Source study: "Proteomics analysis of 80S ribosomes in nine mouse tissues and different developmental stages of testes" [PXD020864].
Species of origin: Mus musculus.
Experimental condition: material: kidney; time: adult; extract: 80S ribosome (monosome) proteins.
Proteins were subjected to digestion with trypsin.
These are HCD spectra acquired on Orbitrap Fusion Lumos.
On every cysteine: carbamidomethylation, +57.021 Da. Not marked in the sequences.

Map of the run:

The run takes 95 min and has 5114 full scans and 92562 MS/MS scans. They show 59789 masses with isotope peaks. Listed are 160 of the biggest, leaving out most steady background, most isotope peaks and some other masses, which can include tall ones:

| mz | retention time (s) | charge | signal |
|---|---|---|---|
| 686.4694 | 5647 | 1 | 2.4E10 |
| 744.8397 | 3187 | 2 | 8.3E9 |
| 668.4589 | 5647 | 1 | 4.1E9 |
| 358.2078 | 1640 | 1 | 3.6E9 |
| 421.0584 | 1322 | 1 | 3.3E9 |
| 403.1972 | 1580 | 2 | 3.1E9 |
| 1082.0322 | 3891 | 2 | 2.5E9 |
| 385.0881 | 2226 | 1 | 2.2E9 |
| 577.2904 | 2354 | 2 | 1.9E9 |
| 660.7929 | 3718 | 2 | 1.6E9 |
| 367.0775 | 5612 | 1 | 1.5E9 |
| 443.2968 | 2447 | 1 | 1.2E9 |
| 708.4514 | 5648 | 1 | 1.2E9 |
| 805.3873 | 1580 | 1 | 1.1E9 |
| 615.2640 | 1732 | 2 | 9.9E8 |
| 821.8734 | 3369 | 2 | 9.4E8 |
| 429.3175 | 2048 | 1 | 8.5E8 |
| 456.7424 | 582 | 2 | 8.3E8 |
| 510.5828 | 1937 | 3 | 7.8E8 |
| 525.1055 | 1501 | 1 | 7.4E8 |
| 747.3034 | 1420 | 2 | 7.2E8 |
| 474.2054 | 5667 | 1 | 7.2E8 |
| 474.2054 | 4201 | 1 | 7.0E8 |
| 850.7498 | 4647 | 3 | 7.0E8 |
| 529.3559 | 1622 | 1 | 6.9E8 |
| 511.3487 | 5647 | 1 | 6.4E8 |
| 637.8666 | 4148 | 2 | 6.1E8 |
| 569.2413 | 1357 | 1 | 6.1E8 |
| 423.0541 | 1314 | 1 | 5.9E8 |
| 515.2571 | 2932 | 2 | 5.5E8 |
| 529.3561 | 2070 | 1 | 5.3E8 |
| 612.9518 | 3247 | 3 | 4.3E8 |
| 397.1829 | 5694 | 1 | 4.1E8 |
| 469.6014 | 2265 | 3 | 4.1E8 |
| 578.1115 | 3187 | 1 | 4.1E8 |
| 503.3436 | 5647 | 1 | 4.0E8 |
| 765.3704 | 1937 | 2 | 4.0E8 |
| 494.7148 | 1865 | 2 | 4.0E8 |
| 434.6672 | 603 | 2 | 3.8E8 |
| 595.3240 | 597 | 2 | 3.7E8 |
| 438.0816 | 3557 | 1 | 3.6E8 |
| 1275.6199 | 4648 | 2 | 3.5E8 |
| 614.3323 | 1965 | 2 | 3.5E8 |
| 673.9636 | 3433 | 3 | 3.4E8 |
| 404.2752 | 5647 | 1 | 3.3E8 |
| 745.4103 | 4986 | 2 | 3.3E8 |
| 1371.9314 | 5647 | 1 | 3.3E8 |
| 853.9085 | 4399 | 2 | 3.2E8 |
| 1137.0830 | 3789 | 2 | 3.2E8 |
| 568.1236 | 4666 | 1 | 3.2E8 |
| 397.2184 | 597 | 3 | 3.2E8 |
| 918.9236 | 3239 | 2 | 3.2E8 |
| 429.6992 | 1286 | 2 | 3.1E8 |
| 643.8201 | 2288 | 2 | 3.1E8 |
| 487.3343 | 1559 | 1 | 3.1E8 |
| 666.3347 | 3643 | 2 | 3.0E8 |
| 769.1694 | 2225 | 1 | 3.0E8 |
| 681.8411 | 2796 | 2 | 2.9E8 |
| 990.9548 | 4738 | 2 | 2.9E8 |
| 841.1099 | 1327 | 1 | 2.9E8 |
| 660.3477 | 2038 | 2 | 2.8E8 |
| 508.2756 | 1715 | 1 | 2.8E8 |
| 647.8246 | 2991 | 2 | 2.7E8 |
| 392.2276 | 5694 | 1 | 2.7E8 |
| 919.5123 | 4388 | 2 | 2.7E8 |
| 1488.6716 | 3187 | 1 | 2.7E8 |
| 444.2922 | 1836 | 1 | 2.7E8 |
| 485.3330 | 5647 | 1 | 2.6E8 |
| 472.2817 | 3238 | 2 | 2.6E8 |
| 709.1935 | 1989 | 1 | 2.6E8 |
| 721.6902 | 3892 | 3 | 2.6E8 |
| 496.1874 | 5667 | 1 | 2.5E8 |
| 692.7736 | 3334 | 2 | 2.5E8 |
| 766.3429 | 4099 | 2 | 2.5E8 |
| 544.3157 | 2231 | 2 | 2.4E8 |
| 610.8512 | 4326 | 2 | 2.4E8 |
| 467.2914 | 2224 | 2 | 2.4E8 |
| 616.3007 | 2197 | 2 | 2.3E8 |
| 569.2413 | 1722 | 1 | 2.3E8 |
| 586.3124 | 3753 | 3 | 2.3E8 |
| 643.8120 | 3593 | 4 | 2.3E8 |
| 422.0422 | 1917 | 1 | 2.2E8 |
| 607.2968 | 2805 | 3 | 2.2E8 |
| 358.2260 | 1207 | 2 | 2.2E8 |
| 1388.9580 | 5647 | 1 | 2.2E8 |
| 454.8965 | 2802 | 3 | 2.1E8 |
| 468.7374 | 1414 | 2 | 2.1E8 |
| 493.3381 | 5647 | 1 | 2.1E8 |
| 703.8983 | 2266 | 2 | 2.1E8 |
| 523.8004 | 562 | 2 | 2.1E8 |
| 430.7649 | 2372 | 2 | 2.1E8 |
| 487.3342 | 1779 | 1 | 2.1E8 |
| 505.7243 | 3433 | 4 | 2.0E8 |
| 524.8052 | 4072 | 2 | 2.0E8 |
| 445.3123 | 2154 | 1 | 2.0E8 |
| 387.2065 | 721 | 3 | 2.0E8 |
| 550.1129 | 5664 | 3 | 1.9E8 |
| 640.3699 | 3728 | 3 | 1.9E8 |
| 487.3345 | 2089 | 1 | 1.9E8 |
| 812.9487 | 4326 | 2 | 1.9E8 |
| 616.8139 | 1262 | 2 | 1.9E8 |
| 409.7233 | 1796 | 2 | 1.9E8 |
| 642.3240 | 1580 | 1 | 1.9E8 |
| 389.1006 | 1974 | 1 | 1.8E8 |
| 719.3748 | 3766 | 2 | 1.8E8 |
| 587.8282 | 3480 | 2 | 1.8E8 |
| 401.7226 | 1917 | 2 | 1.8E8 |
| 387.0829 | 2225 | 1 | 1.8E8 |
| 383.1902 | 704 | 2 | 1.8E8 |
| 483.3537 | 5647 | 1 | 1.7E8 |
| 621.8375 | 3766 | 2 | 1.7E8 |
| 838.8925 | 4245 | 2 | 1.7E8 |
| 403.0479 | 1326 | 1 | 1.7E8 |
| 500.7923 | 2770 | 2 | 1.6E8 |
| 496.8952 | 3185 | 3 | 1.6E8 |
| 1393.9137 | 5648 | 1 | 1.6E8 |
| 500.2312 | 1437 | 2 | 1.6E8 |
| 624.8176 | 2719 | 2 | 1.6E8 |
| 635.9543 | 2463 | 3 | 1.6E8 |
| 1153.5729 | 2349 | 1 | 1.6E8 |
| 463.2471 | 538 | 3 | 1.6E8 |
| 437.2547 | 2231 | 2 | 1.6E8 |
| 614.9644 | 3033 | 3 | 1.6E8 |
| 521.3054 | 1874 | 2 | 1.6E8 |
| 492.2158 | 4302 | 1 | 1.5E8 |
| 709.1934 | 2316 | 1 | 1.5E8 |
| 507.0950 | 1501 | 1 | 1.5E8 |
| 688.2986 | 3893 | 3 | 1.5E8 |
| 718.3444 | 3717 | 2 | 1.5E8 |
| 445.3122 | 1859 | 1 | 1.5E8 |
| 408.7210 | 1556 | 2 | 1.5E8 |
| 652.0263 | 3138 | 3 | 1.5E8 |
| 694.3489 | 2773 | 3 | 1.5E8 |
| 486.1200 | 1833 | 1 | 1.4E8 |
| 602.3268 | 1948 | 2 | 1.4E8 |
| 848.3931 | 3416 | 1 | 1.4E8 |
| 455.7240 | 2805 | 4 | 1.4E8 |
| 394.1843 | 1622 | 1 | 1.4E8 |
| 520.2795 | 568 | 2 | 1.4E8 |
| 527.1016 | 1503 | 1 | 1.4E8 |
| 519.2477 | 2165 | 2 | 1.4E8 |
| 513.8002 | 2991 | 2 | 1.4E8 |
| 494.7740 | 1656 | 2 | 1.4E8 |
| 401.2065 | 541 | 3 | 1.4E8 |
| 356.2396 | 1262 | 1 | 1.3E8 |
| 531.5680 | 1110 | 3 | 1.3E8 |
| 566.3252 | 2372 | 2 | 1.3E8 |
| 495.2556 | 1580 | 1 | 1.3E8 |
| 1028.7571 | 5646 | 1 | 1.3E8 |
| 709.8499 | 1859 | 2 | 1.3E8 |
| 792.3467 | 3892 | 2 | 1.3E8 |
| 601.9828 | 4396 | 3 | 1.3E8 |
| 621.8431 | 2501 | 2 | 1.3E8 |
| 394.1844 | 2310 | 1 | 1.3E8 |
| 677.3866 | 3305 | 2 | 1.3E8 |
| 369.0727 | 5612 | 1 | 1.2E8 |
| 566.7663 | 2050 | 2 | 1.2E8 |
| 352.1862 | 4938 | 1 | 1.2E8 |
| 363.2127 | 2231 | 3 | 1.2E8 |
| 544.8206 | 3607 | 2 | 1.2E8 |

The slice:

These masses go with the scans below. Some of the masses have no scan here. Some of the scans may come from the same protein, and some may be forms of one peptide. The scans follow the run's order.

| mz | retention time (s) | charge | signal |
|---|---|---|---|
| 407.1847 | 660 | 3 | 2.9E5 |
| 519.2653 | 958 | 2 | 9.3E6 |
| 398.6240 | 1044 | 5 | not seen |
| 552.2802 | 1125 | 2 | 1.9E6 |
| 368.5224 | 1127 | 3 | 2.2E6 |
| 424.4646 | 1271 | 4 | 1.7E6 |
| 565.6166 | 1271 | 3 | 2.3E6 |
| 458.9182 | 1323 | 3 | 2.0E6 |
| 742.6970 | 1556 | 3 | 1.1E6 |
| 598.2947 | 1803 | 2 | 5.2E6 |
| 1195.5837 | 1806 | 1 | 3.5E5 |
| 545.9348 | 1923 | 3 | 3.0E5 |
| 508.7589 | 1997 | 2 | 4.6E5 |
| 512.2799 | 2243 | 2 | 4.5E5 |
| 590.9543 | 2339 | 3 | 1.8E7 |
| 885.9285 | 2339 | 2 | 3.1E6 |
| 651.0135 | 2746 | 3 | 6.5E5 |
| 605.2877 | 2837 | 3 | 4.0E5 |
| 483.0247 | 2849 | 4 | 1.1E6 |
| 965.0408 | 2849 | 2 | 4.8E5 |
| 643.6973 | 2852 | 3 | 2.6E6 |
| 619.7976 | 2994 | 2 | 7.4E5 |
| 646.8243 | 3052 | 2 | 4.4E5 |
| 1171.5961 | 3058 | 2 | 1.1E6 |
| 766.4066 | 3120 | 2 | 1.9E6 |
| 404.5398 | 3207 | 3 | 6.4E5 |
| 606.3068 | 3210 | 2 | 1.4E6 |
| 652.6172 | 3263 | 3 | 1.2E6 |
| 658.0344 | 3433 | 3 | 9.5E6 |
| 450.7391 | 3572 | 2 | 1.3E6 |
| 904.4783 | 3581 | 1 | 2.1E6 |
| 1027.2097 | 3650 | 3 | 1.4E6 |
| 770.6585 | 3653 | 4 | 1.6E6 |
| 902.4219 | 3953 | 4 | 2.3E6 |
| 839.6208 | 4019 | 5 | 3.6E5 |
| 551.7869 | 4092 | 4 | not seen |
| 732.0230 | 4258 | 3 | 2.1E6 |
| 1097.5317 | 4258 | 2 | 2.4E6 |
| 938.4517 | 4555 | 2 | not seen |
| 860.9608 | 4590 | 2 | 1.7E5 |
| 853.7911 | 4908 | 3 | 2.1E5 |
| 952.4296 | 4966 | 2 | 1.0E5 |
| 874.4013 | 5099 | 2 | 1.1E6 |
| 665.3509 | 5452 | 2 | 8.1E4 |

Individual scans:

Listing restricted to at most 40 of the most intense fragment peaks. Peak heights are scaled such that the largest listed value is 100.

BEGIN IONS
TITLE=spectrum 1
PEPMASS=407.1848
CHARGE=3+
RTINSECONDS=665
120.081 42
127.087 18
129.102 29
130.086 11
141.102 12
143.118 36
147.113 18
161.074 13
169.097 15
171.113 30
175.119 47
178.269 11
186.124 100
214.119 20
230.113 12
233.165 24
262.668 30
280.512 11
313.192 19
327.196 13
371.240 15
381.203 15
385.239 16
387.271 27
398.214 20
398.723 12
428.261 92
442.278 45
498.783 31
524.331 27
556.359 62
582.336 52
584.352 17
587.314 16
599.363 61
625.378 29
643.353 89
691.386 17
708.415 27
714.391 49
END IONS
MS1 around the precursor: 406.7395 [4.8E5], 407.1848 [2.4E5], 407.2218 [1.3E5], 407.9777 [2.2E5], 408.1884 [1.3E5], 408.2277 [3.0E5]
Annotation: 120.081: F immonium; 129.102: y1-H2O; 130.086: y1-NH3; 147.113: y1; 233.165: a2
Proposed peptides: {"FICEQEHEK": 0.60}
Source protein: Heat shock protein 105 kDa (Hsph1, Q61699), if the peptide is right

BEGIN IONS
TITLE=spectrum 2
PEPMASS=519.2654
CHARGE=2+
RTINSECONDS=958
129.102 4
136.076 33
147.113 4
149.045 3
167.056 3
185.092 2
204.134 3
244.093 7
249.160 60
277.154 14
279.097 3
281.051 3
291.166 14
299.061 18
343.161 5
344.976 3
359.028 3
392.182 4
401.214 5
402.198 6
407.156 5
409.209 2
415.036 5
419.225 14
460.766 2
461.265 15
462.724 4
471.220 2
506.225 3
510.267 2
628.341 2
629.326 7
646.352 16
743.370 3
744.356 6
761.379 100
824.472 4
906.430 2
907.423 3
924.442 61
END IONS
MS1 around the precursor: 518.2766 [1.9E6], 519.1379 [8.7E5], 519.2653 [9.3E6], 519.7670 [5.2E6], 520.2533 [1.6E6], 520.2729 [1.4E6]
Annotation: 129.102: y1-H2O; 136.076: Y immonium; 147.113: y1; 204.134: y2; 244.093: internal DQ; 249.160: a2; 277.154: b2; 279.097: internal YD; 291.166: y3; 343.161: internal DQV; 392.182: b3; 401.214: y4-H2O; 402.198: y4-NH3; 407.156: internal YDQ; 419.225: y4; 462.724: y8^2+; 471.220: internal DQVQ; 506.225: internal YDQV; 628.341: y6-H2O; 629.326: y6-NH3; 646.352: y6; 743.370: y7-H2O; 744.356: y7-NH3; 761.379: y7; 906.430: y8-H2O; 907.423: y8-NH3; 924.442: y8
Proposed peptides: {"IYDQVQSGK": 0.99}
Source protein: Peroxisomal acyl-coenzyme A oxidase 1 (Acox1, Q9R0H0)

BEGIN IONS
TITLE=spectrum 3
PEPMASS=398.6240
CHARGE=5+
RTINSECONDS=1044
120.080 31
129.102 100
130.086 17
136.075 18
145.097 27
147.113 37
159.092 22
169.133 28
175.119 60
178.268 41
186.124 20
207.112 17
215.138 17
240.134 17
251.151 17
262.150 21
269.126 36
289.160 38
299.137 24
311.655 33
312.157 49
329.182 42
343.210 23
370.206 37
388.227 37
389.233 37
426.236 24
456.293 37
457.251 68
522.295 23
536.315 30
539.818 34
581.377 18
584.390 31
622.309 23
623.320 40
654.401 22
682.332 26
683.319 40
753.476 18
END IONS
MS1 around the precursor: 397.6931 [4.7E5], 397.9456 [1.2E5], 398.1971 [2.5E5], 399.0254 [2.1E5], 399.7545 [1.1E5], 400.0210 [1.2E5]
Annotation: 175.119: y1; 240.134: b2-H2O; 262.150: b5^2+; 312.157: b3-NH3; 329.182: b3; 426.236: b4; 522.295: b14^3+; 539.818: y9^2+; 654.401: y5; 753.476: y6
Proposed peptides: {"KEAPPMEKPEVVKTHLR": 0.99}
Source protein: Small ribosomal subunit protein uS19 (Rps15, P62843)

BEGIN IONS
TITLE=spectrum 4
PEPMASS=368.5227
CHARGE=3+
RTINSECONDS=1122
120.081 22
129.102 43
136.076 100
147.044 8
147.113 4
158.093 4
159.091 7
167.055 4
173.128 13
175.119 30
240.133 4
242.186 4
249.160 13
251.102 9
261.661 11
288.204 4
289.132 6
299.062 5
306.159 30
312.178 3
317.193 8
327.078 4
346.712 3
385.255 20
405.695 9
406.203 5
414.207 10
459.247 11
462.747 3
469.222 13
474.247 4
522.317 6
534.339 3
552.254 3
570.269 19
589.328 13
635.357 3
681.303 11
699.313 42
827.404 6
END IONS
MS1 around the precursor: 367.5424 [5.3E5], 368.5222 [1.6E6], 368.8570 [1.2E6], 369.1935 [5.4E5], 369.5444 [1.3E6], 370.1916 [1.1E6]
Annotation: 136.076: Y immonium; 158.093: y1-NH3; 175.119: y1; 242.186: internal IK; 249.160: a2; 289.132: y2-NH3; 306.159: y2; 405.695: y6-NH3^2+; 414.207: y6^2+; 469.222: y3; 552.254: y4-H2O; 570.269: y4; 681.303: y5-H2O; 699.313: y5; 827.404: y6
Proposed peptides: {"YIKETYMR": 0.99}
Source protein: Peroxisomal acyl-coenzyme A oxidase 1 (Acox1, Q9R0H0)

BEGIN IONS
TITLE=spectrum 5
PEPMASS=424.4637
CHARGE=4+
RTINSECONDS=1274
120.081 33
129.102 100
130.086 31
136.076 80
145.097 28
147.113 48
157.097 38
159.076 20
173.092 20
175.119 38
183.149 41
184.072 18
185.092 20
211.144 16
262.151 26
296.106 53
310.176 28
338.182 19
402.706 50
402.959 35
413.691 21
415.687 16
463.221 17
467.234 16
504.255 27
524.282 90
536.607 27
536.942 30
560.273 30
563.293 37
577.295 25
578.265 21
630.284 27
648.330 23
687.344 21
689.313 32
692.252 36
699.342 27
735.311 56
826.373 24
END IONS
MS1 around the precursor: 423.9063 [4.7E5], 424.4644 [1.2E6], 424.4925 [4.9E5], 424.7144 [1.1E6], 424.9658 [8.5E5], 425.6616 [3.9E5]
Annotation: 129.102: y1-H2O; 130.086: y1-NH3; 136.076: Y immonium; 147.113: y1; 157.097: a2; 185.092: b2; 310.176: y2; 402.706: y13^4+; 402.959: y13^4+ M+1; 413.691: y6^2+; 463.221: y7^2+; 504.255: y12^3+; 536.607: y13^3+; 536.942: y13^3+ M+1; 560.273: y4; 578.265: y9^2+; 689.313: y5; 699.342: y11^2+; 826.373: y6
Proposed peptides: {"SPLNKTEVHESYYK": 0.99}
Source protein: Peroxisomal acyl-coenzyme A oxidase 1 (Acox1, Q9R0H0)

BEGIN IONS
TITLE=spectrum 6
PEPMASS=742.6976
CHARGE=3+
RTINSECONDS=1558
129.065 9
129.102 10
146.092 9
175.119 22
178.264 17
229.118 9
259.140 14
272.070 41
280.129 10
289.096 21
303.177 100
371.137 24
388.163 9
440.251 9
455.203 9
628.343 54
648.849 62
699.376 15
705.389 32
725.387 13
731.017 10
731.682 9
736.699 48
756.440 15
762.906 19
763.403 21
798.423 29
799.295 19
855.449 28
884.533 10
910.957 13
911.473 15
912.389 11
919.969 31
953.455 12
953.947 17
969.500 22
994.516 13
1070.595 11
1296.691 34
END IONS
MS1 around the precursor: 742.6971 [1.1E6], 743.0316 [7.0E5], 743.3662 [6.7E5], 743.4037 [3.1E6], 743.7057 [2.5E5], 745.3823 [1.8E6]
Annotation: 175.119: y1; 229.118: internal VE; 272.070: b2-NH3; 289.096: b2; 303.177: y2; 371.137: b3-NH3; 388.163: b3; 628.343: y5; 648.849: y11^2+; 705.389: y12^2+; 736.699: precursor-H2O^3+; 756.440: y6; 762.906: y13^2+; 763.403: y13^2+ M+1; 798.423: y14^2+; 855.449: y15^2+; 884.533: y7; 910.957: y16-H2O^2+; 912.389: b8-H2O; 919.969: y16^2+; 953.455: b17-H2O^2+; 953.947: b17-NH3^2+; 969.500: y17^2+; 1070.595: y9; 1296.691: y11
Proposed peptides: {"QCVENADLPEGEKKPIDQR": 0.99}
Source protein: 26S proteasome non-ATPase regulatory subunit 1 (Psmd1, Q3TXS7)

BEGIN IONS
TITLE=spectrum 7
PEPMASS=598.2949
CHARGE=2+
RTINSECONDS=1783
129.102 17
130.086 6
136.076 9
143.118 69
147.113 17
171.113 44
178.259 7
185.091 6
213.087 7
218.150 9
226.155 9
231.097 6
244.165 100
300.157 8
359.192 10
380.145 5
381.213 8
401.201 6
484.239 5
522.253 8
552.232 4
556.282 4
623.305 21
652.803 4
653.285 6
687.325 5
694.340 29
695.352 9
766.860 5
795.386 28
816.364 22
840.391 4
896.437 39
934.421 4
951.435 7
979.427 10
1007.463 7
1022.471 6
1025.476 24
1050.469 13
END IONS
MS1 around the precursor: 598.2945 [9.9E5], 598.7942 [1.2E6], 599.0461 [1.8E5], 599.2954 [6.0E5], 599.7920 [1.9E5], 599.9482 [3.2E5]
Annotation: 129.102: y1-H2O; 130.086: y1-NH3; 136.076: Y immonium; 143.118: a2; 147.113: y1; 171.113: b2; 185.091: internal DP-CO; 213.087: internal DP; 226.155: y2-H2O; 231.097: internal ET; 244.165: y2; 300.157: b3; 359.192: y3; 380.145: internal TYD; 401.201: b4; 484.239: b5-H2O; 522.253: y4; 623.305: y5; 694.340: y6; 795.386: y7; 896.437: y8; 934.421: b9-H2O; 1007.463: y9-H2O; 1025.476: y9
Proposed peptides: {"GLETTATYDPK": 0.99}
Source protein: Peroxisomal acyl-coenzyme A oxidase 1 (Acox1, Q9R0H0)

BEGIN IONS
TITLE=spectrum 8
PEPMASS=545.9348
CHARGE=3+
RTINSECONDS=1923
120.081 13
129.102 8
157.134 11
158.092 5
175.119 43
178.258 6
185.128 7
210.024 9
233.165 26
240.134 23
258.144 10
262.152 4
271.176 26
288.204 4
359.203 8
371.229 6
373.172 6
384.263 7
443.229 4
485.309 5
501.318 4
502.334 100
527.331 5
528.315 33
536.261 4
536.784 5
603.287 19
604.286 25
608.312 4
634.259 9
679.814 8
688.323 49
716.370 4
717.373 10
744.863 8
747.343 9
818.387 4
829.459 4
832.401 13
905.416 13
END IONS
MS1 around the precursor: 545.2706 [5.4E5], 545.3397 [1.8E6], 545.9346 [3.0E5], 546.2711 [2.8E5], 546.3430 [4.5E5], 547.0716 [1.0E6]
Annotation: 120.081: F immonium; 158.092: y1-NH3; 175.119: y1; 233.165: a2; 271.176: y2-NH3; 288.204: y2; 608.312: y9^2+; 679.814: y10-NH3^2+; 688.323: y10^2+; 744.863: y11^2+; 829.459: y6
Proposed peptides: {"FICEQEHEKFLR": 0.99}
Source protein: Heat shock protein 105 kDa (Hsph1, Q61699)

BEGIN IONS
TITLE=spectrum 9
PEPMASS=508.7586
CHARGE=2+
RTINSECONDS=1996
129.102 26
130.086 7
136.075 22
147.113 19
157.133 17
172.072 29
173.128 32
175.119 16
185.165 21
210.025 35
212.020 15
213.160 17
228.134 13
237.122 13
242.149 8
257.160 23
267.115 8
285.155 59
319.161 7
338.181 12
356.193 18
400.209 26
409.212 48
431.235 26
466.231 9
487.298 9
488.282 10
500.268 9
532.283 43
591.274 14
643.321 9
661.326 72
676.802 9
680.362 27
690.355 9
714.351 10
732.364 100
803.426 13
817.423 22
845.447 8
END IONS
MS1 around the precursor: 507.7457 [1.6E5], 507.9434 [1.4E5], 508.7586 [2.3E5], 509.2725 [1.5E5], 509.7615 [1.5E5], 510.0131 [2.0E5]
Annotation: 172.072: b2; 175.119: y1; 257.160: a3; 285.155: b3; 338.181: b4-H2O; 356.193: b4; 431.235: y5; 532.283: y6; 643.321: y7-H2O; 661.326: y7; 732.364: y8; 845.447: y9
Proposed peptides: {"(carb)-GALAETGAGAR": 0.85}
Source protein: Small ribosomal subunit protein uS5m (Mrps5, Q99N87)

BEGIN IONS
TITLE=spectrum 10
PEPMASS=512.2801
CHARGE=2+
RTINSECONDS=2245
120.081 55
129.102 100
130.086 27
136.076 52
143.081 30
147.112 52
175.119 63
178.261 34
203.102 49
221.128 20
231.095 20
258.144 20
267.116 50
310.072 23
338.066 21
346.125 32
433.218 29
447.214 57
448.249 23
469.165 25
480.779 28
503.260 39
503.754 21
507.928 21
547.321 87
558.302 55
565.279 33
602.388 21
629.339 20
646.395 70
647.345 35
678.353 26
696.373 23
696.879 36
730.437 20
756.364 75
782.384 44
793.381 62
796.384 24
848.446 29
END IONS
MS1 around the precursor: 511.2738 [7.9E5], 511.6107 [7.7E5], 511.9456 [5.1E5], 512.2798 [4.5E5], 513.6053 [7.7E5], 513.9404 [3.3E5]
Annotation: no assignments
Proposed peptides: unassigned

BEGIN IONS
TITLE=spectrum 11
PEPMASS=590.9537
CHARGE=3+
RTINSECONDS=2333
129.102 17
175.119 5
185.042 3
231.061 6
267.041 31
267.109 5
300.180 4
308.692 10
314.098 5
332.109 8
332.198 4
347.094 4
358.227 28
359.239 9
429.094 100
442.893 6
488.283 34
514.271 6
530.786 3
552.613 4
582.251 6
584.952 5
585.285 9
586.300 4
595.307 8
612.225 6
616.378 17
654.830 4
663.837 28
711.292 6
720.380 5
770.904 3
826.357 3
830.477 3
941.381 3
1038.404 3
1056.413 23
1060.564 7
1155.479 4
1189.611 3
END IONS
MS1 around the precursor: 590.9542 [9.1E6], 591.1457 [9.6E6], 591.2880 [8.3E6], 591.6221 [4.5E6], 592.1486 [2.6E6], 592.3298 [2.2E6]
Annotation: 175.119: y1; 231.061: b2; 267.109: internal HE; 300.180: y5-NH3^2+; 308.692: y5^2+; 314.098: b3-H2O; 332.109: b3; 358.227: y6^2+; 359.239: y3; 488.283: y4; 514.271: y13^3+; 530.786: y9^2+; 552.613: y14^3+; 582.251: b5; 584.952: precursor-H2O^3+; 585.285: precursor-NH3^3+; 586.300: y10-H2O^2+; 595.307: y10^2+; 616.378: y5; 654.830: y11-H2O^2+; 663.837: y11^2+; 711.292: b6; 720.380: y12^2+; 770.904: y13^2+; 830.477: y7; 941.381: b8; 1038.404: b9-H2O; 1056.413: b9; 1060.564: y9; 1155.479: b10; 1189.611: y10
Proposed peptides: {"DDTLHETEDVKEAIR": 0.99}
Source protein: Cytochrome b-c1 complex subunit 7 (Uqcrb, Q9D855)

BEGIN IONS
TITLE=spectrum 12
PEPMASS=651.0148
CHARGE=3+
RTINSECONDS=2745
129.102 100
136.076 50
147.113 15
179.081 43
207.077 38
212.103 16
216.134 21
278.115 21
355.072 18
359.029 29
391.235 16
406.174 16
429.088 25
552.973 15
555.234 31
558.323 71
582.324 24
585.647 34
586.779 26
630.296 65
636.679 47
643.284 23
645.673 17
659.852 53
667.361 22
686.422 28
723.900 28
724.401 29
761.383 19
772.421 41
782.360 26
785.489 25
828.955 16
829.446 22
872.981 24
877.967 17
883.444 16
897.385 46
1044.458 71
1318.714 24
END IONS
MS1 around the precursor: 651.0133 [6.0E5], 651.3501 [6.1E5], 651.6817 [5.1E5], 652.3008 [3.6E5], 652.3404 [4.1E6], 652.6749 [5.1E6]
Annotation: 129.102: y1-H2O; 136.076: Y immonium; 147.113: y1; 179.081: a1; 207.077: b1; 278.115: b2; 391.235: internal YVK; 406.174: b3; 558.323: y5; 582.324: y16^3+; 659.852: y12^2+; 686.422: y6; 723.900: y13^2+; 724.401: y13^2+ M+1; 785.489: y7; 828.955: y15-NH3^2+; 872.981: y16^2+; 1318.714: y12
Proposed peptides: {"(carb)-YAQVKPDGTYVKPLSNK": 0.85}
Source protein: Peroxisomal acyl-coenzyme A oxidase 1 (Acox1, Q9R0H0)

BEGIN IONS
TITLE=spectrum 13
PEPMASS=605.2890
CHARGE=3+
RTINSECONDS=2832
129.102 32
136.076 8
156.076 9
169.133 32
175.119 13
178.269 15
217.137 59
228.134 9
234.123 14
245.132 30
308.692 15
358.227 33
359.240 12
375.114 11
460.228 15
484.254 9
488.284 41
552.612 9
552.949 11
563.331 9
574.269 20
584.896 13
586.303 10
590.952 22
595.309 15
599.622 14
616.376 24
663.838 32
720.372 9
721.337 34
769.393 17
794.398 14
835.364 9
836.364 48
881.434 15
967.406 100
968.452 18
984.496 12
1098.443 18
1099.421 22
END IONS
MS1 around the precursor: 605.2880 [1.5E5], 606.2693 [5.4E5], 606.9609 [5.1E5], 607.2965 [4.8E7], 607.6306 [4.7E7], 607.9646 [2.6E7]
Compared with scan 11, the neutral mass is about 43.01 Da heavier. Shared peaks include scan 11's y4, y5, y5^2+, y6^2+, y10^2+, y11^2+, y12^2+ and y14^3+. Moved by the same mass: that scan's b3 to 375.114, b9 to 1099.421.
Annotation: 175.119: y1; 308.692: y5^2+; 358.227: y6^2+; 359.240: y3; 375.114: b3; 488.284: y4; 552.612: y14^3+; 552.949: y14^3+ M+1; 586.303: y10-H2O^2+; 595.309: y10^2+; 599.622: precursor-NH3^3+; 616.376: y5; 663.838: y11^2+; 720.372: y12^2+; 1099.421: b9
Proposed peptides: {"(carb)-DDTLHETEDVKEAIR": 0.75}
Source protein: Cytochrome b-c1 complex subunit 7 (Uqcrb, Q9D855), if the peptide is right

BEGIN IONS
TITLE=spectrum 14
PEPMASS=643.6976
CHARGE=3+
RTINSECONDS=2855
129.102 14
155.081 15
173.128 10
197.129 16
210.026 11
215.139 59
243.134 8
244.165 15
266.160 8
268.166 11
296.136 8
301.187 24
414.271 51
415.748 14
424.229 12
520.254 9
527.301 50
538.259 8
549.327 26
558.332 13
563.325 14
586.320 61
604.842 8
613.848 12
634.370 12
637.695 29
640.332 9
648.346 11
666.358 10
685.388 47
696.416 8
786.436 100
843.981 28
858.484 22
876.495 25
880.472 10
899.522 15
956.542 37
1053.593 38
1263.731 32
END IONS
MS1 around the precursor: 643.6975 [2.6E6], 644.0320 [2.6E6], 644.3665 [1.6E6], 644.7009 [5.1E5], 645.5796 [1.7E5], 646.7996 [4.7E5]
Annotation: 129.102: y1-H2O; 155.081: internal PG; 215.139: a2; 243.134: b2; 244.165: y2; 266.160: internal HK; 268.166: internal LPG; 296.136: internal GTH; 301.187: y3; 414.271: y4; 424.229: internal GTHK; 520.254: b5-H2O; 527.301: y11^2+; 538.259: b5; 563.325: b11-H2O^2+; 586.320: y6; 613.848: b12-H2O^2+; 637.695: precursor-H2O^3+; 648.346: b6-H2O; 666.358: b6; 685.388: y7; 696.416: y14^2+; 786.436: y8; 843.981: y17^2+; 858.484: b8-H2O; 876.495: b8; 899.522: y9; 956.542: y10; 1053.593: y11; 1263.731: y13
Proposed peptides: {"EIGTHKPLPGITVGDIGPK": 0.99}
Source protein: Peroxisomal acyl-coenzyme A oxidase 1 (Acox1, Q9R0H0)

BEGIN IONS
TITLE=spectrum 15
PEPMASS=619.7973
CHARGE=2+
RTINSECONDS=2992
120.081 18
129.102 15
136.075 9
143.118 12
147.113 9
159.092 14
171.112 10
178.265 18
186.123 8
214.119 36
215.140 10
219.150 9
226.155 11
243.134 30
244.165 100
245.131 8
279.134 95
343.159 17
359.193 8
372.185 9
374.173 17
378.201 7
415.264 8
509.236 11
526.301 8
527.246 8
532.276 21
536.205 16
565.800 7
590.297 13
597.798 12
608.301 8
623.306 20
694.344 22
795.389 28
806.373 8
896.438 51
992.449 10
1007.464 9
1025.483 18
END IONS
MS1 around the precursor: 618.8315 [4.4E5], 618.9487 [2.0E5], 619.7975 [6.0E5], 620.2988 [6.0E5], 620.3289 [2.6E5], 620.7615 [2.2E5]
Against scan 7, the neutral mass is about 43.00 Da heavier. Shared peaks include scan 7's y1, y2, y3, y5, y6, y7, y8 and y9. Moved by the same mass: that scan's b2 to 214.119, b3 to 343.159.
Annotation: 129.102: y1-H2O; 136.075: Y immonium; 147.113: y1; 186.123: a2; 214.119: b2; 215.140: internal LE-CO; 226.155: y2-H2O; 243.134: internal LE; 244.165: y2; 343.159: b3; 359.193: y3; 527.246: b5-H2O; 623.306: y5; 694.344: y6; 795.389: y7; 896.438: y8; 1007.464: y9-H2O; 1025.483: y9
Proposed peptides: {"(carb)-GLETTATYDPK": 0.85}
Source protein: Peroxisomal acyl-coenzyme A oxidase 1 (Acox1, Q9R0H0)

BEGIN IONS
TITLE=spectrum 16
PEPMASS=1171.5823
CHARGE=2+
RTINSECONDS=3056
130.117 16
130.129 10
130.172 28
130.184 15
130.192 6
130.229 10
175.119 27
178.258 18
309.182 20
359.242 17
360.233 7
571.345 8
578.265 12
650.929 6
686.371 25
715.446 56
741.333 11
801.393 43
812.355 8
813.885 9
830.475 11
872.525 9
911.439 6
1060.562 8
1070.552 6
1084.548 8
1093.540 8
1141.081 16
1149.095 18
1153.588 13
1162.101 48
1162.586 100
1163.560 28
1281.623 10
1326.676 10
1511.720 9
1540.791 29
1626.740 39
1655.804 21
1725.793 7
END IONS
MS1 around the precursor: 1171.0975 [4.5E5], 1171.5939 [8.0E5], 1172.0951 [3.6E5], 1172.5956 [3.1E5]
Annotation: 175.119: y1; 359.242: y3; 571.345: b5; 686.371: b6; 715.446: y6; 801.393: b7; 813.885: b14^2+; 830.475: y7; 1060.562: y9; 1162.101: precursor-H2O^2+; 1162.586: precursor-NH3^2+; 1281.623: b11; 1326.676: y11; 1511.720: b13; 1540.791: y13; 1626.740: b14; 1655.804: y14; 1725.793: b15
Proposed peptides: {"LGLMRDDTLHETEDVKEAIR isolated at M+1": 0.90}
Source protein: Cytochrome b-c1 complex subunit 7 (Uqcrb, Q9D855)

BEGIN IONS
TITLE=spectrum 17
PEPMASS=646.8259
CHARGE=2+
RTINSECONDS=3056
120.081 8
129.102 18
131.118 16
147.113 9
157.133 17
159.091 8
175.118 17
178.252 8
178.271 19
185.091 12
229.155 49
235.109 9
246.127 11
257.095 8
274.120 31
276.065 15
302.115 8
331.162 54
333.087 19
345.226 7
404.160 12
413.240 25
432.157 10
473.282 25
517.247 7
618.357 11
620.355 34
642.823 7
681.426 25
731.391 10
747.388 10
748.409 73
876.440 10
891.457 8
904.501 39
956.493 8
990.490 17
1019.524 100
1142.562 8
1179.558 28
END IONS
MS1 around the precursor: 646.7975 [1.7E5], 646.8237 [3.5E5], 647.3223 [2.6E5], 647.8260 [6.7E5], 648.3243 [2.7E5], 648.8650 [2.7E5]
Annotation: 120.081: F immonium; 175.118: y1; 246.127: a2; 274.120: b2; 276.065: internal CD; 333.087: internal CDG; 345.226: y3; 432.157: internal CDGV; 473.282: y5; 620.355: y6; 731.391: y7-NH3; 748.409: y7; 904.501: y9; 1019.524: y10; 1179.558: y11
Proposed peptides: {"ICDGVQFGAGIR": 0.99}
Source protein: Sorting and assembly machinery component 50 homolog (Samm50, Q8BGH2)

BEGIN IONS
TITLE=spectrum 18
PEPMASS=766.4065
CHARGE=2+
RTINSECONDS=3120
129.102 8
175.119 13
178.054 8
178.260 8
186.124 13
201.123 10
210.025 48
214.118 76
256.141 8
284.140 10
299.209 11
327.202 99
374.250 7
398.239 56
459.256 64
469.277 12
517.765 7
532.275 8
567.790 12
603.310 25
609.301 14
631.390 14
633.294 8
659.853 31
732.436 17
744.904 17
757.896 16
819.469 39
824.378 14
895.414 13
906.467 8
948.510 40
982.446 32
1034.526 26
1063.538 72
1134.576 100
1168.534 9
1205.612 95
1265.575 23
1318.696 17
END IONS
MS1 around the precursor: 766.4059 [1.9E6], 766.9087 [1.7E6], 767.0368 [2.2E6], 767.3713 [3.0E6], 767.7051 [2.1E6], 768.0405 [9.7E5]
Annotation: 175.119: y1; 186.124: a2; 201.123: internal SI; 214.118: b2; 299.209: a3; 327.202: b3; 374.250: y3; 398.239: b4; 469.277: b5; 532.275: y10^2+; 567.790: y11^2+; 603.310: y12^2+; 631.390: y6; 659.853: y13^2+; 732.436: y7; 757.896: precursor-NH3^2+; 819.469: y8; 948.510: y9; 1063.538: y10; 1134.576: y11; 1205.612: y12; 1318.696: y13
Proposed peptides: {"(carb)-GILAADESTGSIAKR": 0.85}
Source protein: Fructose-bisphosphate aldolase A (Aldoa, P05064)

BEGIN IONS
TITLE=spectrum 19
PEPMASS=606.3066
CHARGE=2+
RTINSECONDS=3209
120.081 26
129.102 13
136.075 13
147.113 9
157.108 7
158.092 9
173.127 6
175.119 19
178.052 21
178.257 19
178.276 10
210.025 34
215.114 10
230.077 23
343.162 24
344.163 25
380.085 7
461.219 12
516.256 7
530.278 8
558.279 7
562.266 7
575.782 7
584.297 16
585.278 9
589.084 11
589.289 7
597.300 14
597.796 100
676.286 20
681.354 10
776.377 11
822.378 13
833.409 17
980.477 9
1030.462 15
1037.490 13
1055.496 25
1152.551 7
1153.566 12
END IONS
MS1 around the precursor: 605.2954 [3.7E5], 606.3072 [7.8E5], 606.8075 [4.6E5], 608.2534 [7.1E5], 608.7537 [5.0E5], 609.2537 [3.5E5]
Annotation: 120.081: F immonium; 157.108: y1-H2O; 158.092: y1-NH3; 175.119: y1; 215.114: y2-NH3; 530.278: a5; 558.279: b5; 597.300: precursor-H2O^2+; 597.796: precursor-NH3^2+; 776.377: b7; 833.409: b8; 980.477: b9; 1037.490: b10; 1055.496: y10
Proposed peptides: {"RGGTWFAGFGR": 0.99}
Source protein: NADH dehydrogenase [ubiquinone] flavoprotein 1, mitochondrial (Ndufv1, Q91YT0)

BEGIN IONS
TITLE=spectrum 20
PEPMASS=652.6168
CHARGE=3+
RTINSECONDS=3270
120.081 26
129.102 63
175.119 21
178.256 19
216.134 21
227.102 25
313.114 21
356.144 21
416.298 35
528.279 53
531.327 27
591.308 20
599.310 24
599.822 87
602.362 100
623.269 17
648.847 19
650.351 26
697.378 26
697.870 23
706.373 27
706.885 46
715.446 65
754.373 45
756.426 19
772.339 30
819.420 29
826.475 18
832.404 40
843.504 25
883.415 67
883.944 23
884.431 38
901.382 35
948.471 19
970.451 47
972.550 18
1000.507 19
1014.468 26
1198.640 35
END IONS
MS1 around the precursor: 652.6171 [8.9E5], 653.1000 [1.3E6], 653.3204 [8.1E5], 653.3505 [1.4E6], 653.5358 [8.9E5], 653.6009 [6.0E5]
Annotation: 120.081: F immonium; 129.102: y1-H2O; 313.114: b3-NH3; 623.269: y10^2+; 772.339: y6; 901.382: y7; 1014.468: y8
Proposed peptides: {"QSNFSFACLEAQEHCK": 0.90}
Source protein: Malonyl-CoA-acyl carrier protein transacylase, mitochondrial (Mcat, Q8R3F5)

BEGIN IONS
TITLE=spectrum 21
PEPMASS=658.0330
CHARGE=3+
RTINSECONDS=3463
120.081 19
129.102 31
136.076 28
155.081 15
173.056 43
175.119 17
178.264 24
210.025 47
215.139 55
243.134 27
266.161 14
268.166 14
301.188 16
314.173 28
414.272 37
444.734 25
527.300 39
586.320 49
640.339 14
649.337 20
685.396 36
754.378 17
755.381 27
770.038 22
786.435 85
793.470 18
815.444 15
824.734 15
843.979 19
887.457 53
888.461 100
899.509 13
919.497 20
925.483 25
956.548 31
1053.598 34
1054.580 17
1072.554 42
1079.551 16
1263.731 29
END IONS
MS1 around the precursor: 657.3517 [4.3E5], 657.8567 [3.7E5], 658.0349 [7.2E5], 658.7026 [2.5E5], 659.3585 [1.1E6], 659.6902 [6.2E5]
Against scan 14, this peptide measures about 43.01 Da heavier. The peaks in common include scan 14's y4, y6, y8, y10, y11, y11^2+, y13 and y17^2+. Shifted by that mass: scan 14's b8 to 919.497.
Annotation: 129.102: y1-H2O; 173.056: b1; 268.166: internal LPG; 301.188: y3; 414.272: y4; 527.300: y11^2+; 586.320: y6; 786.435: y8; 843.979: y17^2+; 919.497: b8; 956.548: y10; 1053.598: y11; 1263.731: y13
Proposed peptides: {"(carb)-EIGTHKPLPGITVGDIGPK": 0.80, "EIGTHK(carb)PLPGITVGDIGPK": 0.05}
Source protein: Peroxisomal acyl-coenzyme A oxidase 1 (Acox1, Q9R0H0)

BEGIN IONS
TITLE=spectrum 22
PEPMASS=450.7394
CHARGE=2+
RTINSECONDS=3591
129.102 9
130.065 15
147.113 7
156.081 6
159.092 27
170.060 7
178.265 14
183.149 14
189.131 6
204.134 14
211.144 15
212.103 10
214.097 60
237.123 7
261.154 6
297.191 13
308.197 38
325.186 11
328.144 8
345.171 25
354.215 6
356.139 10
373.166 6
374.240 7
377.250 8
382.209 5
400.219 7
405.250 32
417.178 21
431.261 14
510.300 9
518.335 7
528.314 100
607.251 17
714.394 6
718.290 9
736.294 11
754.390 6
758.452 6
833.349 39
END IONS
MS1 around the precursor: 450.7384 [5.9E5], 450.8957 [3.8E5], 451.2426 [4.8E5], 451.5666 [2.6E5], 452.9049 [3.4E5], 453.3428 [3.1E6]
Annotation: 129.102: y1-H2O; 147.113: y1; 159.092: W immonium; 204.134: y2; 212.103: internal PGG; 325.186: internal PGGL; 345.171: a2; 373.166: b2; 374.240: y4; 382.209: internal PGGLG; 431.261: y5; 528.314: y6; 714.394: y7
Proposed peptides: {"WWPGGLGK": 0.99}
Source protein: Peroxisomal acyl-coenzyme A oxidase 1 (Acox1, Q9R0H0)

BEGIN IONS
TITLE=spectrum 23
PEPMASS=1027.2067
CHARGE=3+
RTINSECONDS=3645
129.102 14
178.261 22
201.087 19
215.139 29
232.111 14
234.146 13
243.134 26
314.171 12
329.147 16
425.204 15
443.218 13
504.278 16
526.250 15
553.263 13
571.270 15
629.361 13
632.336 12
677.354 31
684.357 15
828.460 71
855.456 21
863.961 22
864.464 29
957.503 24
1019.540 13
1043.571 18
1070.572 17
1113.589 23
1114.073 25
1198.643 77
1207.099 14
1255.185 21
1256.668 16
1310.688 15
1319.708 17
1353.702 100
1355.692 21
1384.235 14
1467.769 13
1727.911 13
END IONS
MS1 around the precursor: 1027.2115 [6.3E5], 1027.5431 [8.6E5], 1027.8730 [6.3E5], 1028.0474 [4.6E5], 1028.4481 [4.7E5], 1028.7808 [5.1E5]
Annotation: 129.102: y1-H2O; 201.087: internal AE; 215.139: a2; 234.146: y2; 243.134: b2; 314.171: b3; 329.147: internal AEQ; 425.204: b4-H2O; 443.218: b4; 504.278: y5; 526.250: internal PGELE; 553.263: b5-H2O; 571.270: b5; 632.336: y6; 677.354: y13^2+; 684.357: b6; 828.460: y8; 855.456: b16-NH3^2+; 863.961: b16^2+; 864.464: b16^2+ M+1; 957.503: y9; 1019.540: y19^2+; 1070.572: y10; 1113.589: y21^2+; 1198.643: y23^2+; 1255.185: y24^2+; 1256.668: y12; 1310.688: y25-NH3^2+; 1353.702: y13
Proposed peptides: {"ELAEQLGLSTGEKEKLPGELEPVQAAQSK": 0.99}
Source protein: Eukaryotic translation initiation factor 3 subunit G (Eif3g, Q9Z1D1)

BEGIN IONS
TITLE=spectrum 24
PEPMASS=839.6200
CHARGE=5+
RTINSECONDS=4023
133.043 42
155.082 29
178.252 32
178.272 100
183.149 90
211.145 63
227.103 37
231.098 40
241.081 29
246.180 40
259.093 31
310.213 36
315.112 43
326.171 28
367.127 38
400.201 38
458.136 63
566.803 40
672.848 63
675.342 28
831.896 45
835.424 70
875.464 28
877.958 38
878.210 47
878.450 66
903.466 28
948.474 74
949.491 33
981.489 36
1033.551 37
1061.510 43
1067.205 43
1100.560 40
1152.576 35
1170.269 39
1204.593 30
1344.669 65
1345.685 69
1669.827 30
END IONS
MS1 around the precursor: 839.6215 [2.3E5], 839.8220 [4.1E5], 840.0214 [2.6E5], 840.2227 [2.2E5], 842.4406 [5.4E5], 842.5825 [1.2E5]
Annotation: 133.043: C(cam) immonium; 231.098: a2; 241.081: b2-H2O; 246.180: y2; 259.093: b2; 310.213: internal PIV; 315.112: internal CGP; 326.171: internal PEV; 458.136: b4-H2O; 566.803: y9^2+; 672.848: y11^2+; 675.342: y5; 835.424: y14^2+; 903.466: y7; 948.474: y16^2+; 1061.510: y18^2+; 1344.669: y11; 1345.685: y24-NH3^2+; 1669.827: y14
Proposed peptides: {"EECGPLPIVVASPHGALSKEPEPEPEVPDTKLDWQDVK isolated at M+1": 0.60}
Source protein: Small ribosomal subunit protein uS5m (Mrps5, Q99N87), if the peptide is right

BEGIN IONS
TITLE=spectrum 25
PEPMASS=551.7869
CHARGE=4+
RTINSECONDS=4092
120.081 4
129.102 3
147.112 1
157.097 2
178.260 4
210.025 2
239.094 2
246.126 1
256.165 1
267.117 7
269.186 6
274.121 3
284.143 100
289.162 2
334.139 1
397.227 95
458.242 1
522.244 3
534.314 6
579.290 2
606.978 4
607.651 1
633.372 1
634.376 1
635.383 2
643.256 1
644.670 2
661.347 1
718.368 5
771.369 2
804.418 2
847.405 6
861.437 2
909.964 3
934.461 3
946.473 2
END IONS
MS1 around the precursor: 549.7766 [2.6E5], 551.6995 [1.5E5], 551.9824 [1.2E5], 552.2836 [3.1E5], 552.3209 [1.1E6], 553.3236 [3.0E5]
Annotation: 289.162: y3; 458.242: y16^4+; 661.347: y6; 718.368: y7; 847.405: y8; 946.473: y9
Proposed peptides: {"EIMRHDPHKLVEGCLVGGR isolated at M+1": 0.90}
Source protein: NADH dehydrogenase [ubiquinone] flavoprotein 1, mitochondrial (Ndufv1, Q91YT0)

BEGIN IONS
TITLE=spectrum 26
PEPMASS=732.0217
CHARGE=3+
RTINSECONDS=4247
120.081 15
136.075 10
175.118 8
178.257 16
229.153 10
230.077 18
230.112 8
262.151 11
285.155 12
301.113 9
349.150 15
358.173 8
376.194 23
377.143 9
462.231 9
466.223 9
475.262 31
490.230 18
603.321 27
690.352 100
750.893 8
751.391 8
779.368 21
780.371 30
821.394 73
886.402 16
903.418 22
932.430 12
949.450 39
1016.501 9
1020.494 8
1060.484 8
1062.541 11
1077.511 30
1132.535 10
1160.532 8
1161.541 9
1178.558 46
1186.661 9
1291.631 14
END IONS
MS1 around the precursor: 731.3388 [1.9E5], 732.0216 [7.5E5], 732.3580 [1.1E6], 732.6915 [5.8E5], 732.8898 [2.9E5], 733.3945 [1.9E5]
Annotation: 120.081: F immonium; 175.118: y1; 230.077: b3; 230.112: internal TGA; 262.151: y2; 285.155: internal GNI; 301.113: internal EGN; 349.150: a4; 358.173: internal TGAQ; 376.194: y3; 377.143: b4; 462.231: a5; 466.223: y8-H2O^2+; 475.262: y4; 490.230: b5; 603.321: y5; 690.352: y6; 821.394: y7; 903.418: b9; 932.430: y8-NH3; 949.450: y8; 1016.501: b10; 1020.494: y9; 1060.484: y10-NH3; 1077.511: y10; 1161.541: y11-NH3; 1178.558: y11; 1291.631: y12
Proposed peptides: {"GGDFLEGNIITGAQMSQVNSR": 0.99}
Source protein: Peroxisomal acyl-coenzyme A oxidase 1 (Acox1, Q9R0H0)

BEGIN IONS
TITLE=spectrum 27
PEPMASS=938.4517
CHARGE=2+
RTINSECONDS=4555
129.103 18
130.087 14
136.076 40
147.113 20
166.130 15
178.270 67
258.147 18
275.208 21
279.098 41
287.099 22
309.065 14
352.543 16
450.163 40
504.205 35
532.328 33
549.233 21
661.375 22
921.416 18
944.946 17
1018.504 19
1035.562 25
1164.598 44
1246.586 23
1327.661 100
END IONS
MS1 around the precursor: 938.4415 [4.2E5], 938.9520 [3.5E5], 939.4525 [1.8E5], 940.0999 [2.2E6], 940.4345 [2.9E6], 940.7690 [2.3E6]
Annotation: 129.103: y1-H2O; 130.087: y1-NH3; 136.076: Y immonium; 147.113: y1; 275.208: y2; 279.098: b2; 287.099: internal DGN; 450.163: b4; 532.328: y4; 549.233: b5; 661.375: y5; 1035.562: y8; 1164.598: y9; 1327.661: y10
Proposed peptides: {"YDGNVYENLFEWAKK": 0.99}
Source protein: Peroxisomal acyl-coenzyme A oxidase 1 (Acox1, Q9R0H0)

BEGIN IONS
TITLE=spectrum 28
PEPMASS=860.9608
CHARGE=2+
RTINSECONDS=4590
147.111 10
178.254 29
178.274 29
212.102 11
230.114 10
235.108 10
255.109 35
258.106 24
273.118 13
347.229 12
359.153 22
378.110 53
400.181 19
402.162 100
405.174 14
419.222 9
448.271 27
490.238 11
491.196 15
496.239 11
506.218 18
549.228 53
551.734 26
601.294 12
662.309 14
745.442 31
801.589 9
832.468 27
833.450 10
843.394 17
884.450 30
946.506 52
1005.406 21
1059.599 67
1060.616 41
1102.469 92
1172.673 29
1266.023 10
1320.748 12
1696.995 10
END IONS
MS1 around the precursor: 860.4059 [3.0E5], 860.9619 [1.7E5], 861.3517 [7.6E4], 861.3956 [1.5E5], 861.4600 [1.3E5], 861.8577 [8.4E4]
Annotation: 147.111: y1; 230.114: internal QE-CO; 255.109: b2-H2O; 258.106: internal QE; 273.118: b2; 347.229: y3; 400.181: internal NSPT; 402.162: b3; 405.174: internal QEF; 448.271: y4; 549.228: b4; 662.309: b5; 745.442: y7; 832.468: y8; 946.506: y9; 1059.599: y10; 1172.673: y11
Proposed peptides: {"(carb)-TQEFILNSPTVTSIK": 0.90}
Source protein: Peroxisomal acyl-coenzyme A oxidase 1 (Acox1, Q9R0H0)

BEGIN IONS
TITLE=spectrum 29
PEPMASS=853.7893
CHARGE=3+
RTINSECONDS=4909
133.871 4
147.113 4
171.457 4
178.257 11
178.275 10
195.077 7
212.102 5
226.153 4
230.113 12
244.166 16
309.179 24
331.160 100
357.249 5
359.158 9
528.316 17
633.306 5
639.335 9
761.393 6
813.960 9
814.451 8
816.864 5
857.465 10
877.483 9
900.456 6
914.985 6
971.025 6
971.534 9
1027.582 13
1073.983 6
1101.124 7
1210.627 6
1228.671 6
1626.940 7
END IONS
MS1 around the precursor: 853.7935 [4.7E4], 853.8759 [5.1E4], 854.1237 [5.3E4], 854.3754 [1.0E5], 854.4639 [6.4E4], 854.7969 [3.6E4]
Annotation: 147.113: y1; 212.102: b2-H2O; 230.113: b2; 331.160: a3; 359.158: b3; 528.316: y6; 813.960: y15^2+; 857.465: y16^2+; 900.456: y8; 914.985: b16-NH3^2+; 971.025: y18^2+; 971.534: y18^2+ M+1; 1027.582: y19^2+; 1101.124: y20^2+; 1228.671: y11
Proposed peptides: {"TQEFILNSPTVTSIKWWPGGLGK": 0.90}
Source protein: Peroxisomal acyl-coenzyme A oxidase 1 (Acox1, Q9R0H0)

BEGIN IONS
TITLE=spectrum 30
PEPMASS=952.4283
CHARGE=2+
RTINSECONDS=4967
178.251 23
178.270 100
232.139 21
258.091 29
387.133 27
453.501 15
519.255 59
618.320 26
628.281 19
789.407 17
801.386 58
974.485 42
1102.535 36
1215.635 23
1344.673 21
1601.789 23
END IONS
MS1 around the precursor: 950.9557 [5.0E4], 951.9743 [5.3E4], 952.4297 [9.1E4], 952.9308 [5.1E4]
Annotation: 232.139: y2; 258.091: internal PC; 387.133: internal EPC; 519.255: y5; 618.320: y6; 801.386: y14^2+; 974.485: y9; 1102.535: y10; 1215.635: y11; 1344.673: y12; 1601.789: y14
Proposed peptides: {"(ac)-MEPCELQNELVSAEGR": 0.99}
Source protein: Guanine nucleotide exchange factor MSS4 (Rabif, Q91X96)

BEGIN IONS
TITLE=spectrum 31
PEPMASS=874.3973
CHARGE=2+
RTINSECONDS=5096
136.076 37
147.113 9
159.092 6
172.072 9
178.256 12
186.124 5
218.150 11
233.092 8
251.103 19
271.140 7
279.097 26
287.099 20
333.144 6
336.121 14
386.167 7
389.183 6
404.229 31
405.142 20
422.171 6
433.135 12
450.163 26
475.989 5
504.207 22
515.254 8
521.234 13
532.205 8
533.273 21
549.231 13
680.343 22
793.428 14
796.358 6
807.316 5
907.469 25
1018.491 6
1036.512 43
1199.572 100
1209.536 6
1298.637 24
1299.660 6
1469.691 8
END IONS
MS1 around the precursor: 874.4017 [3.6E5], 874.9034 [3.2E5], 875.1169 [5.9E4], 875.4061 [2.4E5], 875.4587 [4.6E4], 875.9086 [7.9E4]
Compared with scan 27, this peptide measures about 128.11 Da lighter. Shared peaks include scan 27's b2, b4, b5 and y1. Moved by the same mass: that scan's y4 to 404.229 (y3 here), y5 to 533.273 (y4 here), y8 to 907.469 (y7 here), y9 to 1036.512 (y8 here), y10 to 1199.572 (y9 here).
Annotation: 136.076: Y immonium; 147.113: y1; 159.092: W immonium; 172.072: internal GN; 218.150: y2; 251.103: a2; 271.140: internal GNV; 279.097: b2; 287.099: internal DGN; 336.121: b3; 386.167: internal DGNV; 404.229: y3; 422.171: a4; 433.135: b4-NH3; 450.163: b4; 521.234: a5; 532.205: b5-NH3; 533.273: y4; 549.231: b5; 680.343: y5; 793.428: y6; 907.469: y7; 1018.491: y8-H2O; 1036.512: y8; 1199.572: y9; 1298.637: y10; 1469.691: y12
Proposed peptides: {"YDGNVYENLFEWAK": 0.99}
Source protein: Peroxisomal acyl-coenzyme A oxidase 1 (Acox1, Q9R0H0)

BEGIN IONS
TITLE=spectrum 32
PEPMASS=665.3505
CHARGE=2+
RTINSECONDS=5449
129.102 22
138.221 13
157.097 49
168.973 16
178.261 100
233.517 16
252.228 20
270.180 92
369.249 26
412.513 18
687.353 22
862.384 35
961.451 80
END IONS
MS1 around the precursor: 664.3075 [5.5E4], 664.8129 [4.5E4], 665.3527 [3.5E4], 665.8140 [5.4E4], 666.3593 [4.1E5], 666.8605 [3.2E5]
Annotation: 129.102: a1; 157.097: b1; 270.180: b2; 369.249: b3; 961.451: y8
Proposed peptides: {"(carb)-ILVTSFNHMPK": 0.40}
Source protein: Slit homolog 3 protein (Slit3, Q9WVB4), if the peptide is right

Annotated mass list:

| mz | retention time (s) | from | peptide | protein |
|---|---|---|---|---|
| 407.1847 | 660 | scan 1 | FICEQEHEK (uncertain) | Hsph1, if the peptide is right |
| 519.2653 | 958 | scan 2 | IYDQVQSGK | Acox1 |
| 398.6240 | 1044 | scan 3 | KEAPPMEKPEVVKTHLR | Rps15 |
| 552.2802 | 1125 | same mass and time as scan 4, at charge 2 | YIKETYMR | Acox1 |
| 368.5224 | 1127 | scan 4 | YIKETYMR | Acox1 |
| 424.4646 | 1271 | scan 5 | SPLNKTEVHESYYK | Acox1 |
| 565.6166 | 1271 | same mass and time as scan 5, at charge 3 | SPLNKTEVHESYYK | Acox1 |
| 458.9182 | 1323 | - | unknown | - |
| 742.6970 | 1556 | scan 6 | QCVENADLPEGEKKPIDQR | Psmd1 |
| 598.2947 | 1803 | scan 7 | GLETTATYDPK | Acox1 |
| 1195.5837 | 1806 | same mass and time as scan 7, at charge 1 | GLETTATYDPK | Acox1 |
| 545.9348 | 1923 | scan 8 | FICEQEHEKFLR | Hsph1 |
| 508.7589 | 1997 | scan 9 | (carb)-GALAETGAGAR | Mrps5 |
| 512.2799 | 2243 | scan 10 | unknown | - |
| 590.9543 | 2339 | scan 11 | DDTLHETEDVKEAIR | Uqcrb |
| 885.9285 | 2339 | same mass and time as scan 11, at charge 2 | DDTLHETEDVKEAIR | Uqcrb |
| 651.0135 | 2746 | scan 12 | (carb)-YAQVKPDGTYVKPLSNK | Acox1 |
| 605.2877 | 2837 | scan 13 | (carb)-DDTLHETEDVKEAIR (uncertain) | Uqcrb, if the peptide is right |
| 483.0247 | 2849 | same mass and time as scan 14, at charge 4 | EIGTHKPLPGITVGDIGPK | Acox1 |
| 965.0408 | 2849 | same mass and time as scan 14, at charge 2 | EIGTHKPLPGITVGDIGPK | Acox1 |
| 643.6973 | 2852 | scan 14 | EIGTHKPLPGITVGDIGPK | Acox1 |
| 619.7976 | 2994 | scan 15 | (carb)-GLETTATYDPK | Acox1 |
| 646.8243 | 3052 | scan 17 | ICDGVQFGAGIR | Samm50 |
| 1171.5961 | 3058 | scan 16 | LGLMRDDTLHETEDVKEAIR isolated at M+1 | Uqcrb |
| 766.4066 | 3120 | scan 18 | (carb)-GILAADESTGSIAKR | Aldoa |
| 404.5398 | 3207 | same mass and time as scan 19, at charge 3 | RGGTWFAGFGR | Ndufv1 |
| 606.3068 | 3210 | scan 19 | RGGTWFAGFGR | Ndufv1 |
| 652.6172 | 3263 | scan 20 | QSNFSFACLEAQEHCK | Mcat |
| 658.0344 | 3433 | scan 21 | (carb)-EIGTHKPLPGITVGDIGPK (site uncertain) | Acox1 |
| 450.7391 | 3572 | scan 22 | WWPGGLGK | Acox1 |
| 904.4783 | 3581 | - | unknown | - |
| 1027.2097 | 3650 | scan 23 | ELAEQLGLSTGEKEKLPGELEPVQAAQSK | Eif3g |
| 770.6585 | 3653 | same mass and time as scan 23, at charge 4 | ELAEQLGLSTGEKEKLPGELEPVQAAQSK | Eif3g |
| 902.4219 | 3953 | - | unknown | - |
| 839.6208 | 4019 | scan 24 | EECGPLPIVVASPHGALSKEPEPEPEVPDTKLDWQDVK isolated at M+1 (uncertain) | Mrps5, if the peptide is right |
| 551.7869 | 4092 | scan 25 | EIMRHDPHKLVEGCLVGGR isolated at M+1 | Ndufv1 |
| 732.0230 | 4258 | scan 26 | GGDFLEGNIITGAQMSQVNSR | Acox1 |
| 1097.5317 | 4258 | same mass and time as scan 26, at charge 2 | GGDFLEGNIITGAQMSQVNSR | Acox1 |
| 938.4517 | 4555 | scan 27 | YDGNVYENLFEWAKK | Acox1 |
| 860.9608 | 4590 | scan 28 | (carb)-TQEFILNSPTVTSIK | Acox1 |
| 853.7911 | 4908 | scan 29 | TQEFILNSPTVTSIKWWPGGLGK | Acox1 |
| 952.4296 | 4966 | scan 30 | (ac)-MEPCELQNELVSAEGR | Rabif |
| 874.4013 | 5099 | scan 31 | YDGNVYENLFEWAK | Acox1 |
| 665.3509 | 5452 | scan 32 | (carb)-ILVTSFNHMPK (only a guess) | Slit3, if the peptide is right |

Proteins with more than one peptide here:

- Scans 2, 4, 5, 7, 12, 14, 15, 21, 22, 26, 27, 28, 29 and 31: 12 peptides of Peroxisomal acyl-coenzyme A oxidase 1 (Acox1, Q9R0H0). These scans cover residues 149-182, 211-229, 256-272, 347-354, 438-446, 571-591 and 624-652 of its 661 residues.
- Scans 11 and 16: 2 peptides of Cytochrome b-c1 complex subunit 7 (Uqcrb, Q9D855). These scans cover residues 30-49 of its 111 residues. Scan 13 may belong here too.
- Scans 19 and 25: 2 peptides of NADH dehydrogenase [ubiquinone] flavoprotein 1, mitochondrial (Ndufv1, Q91YT0). These scans cover residues 129-147 and 257-267 of its 464 residues.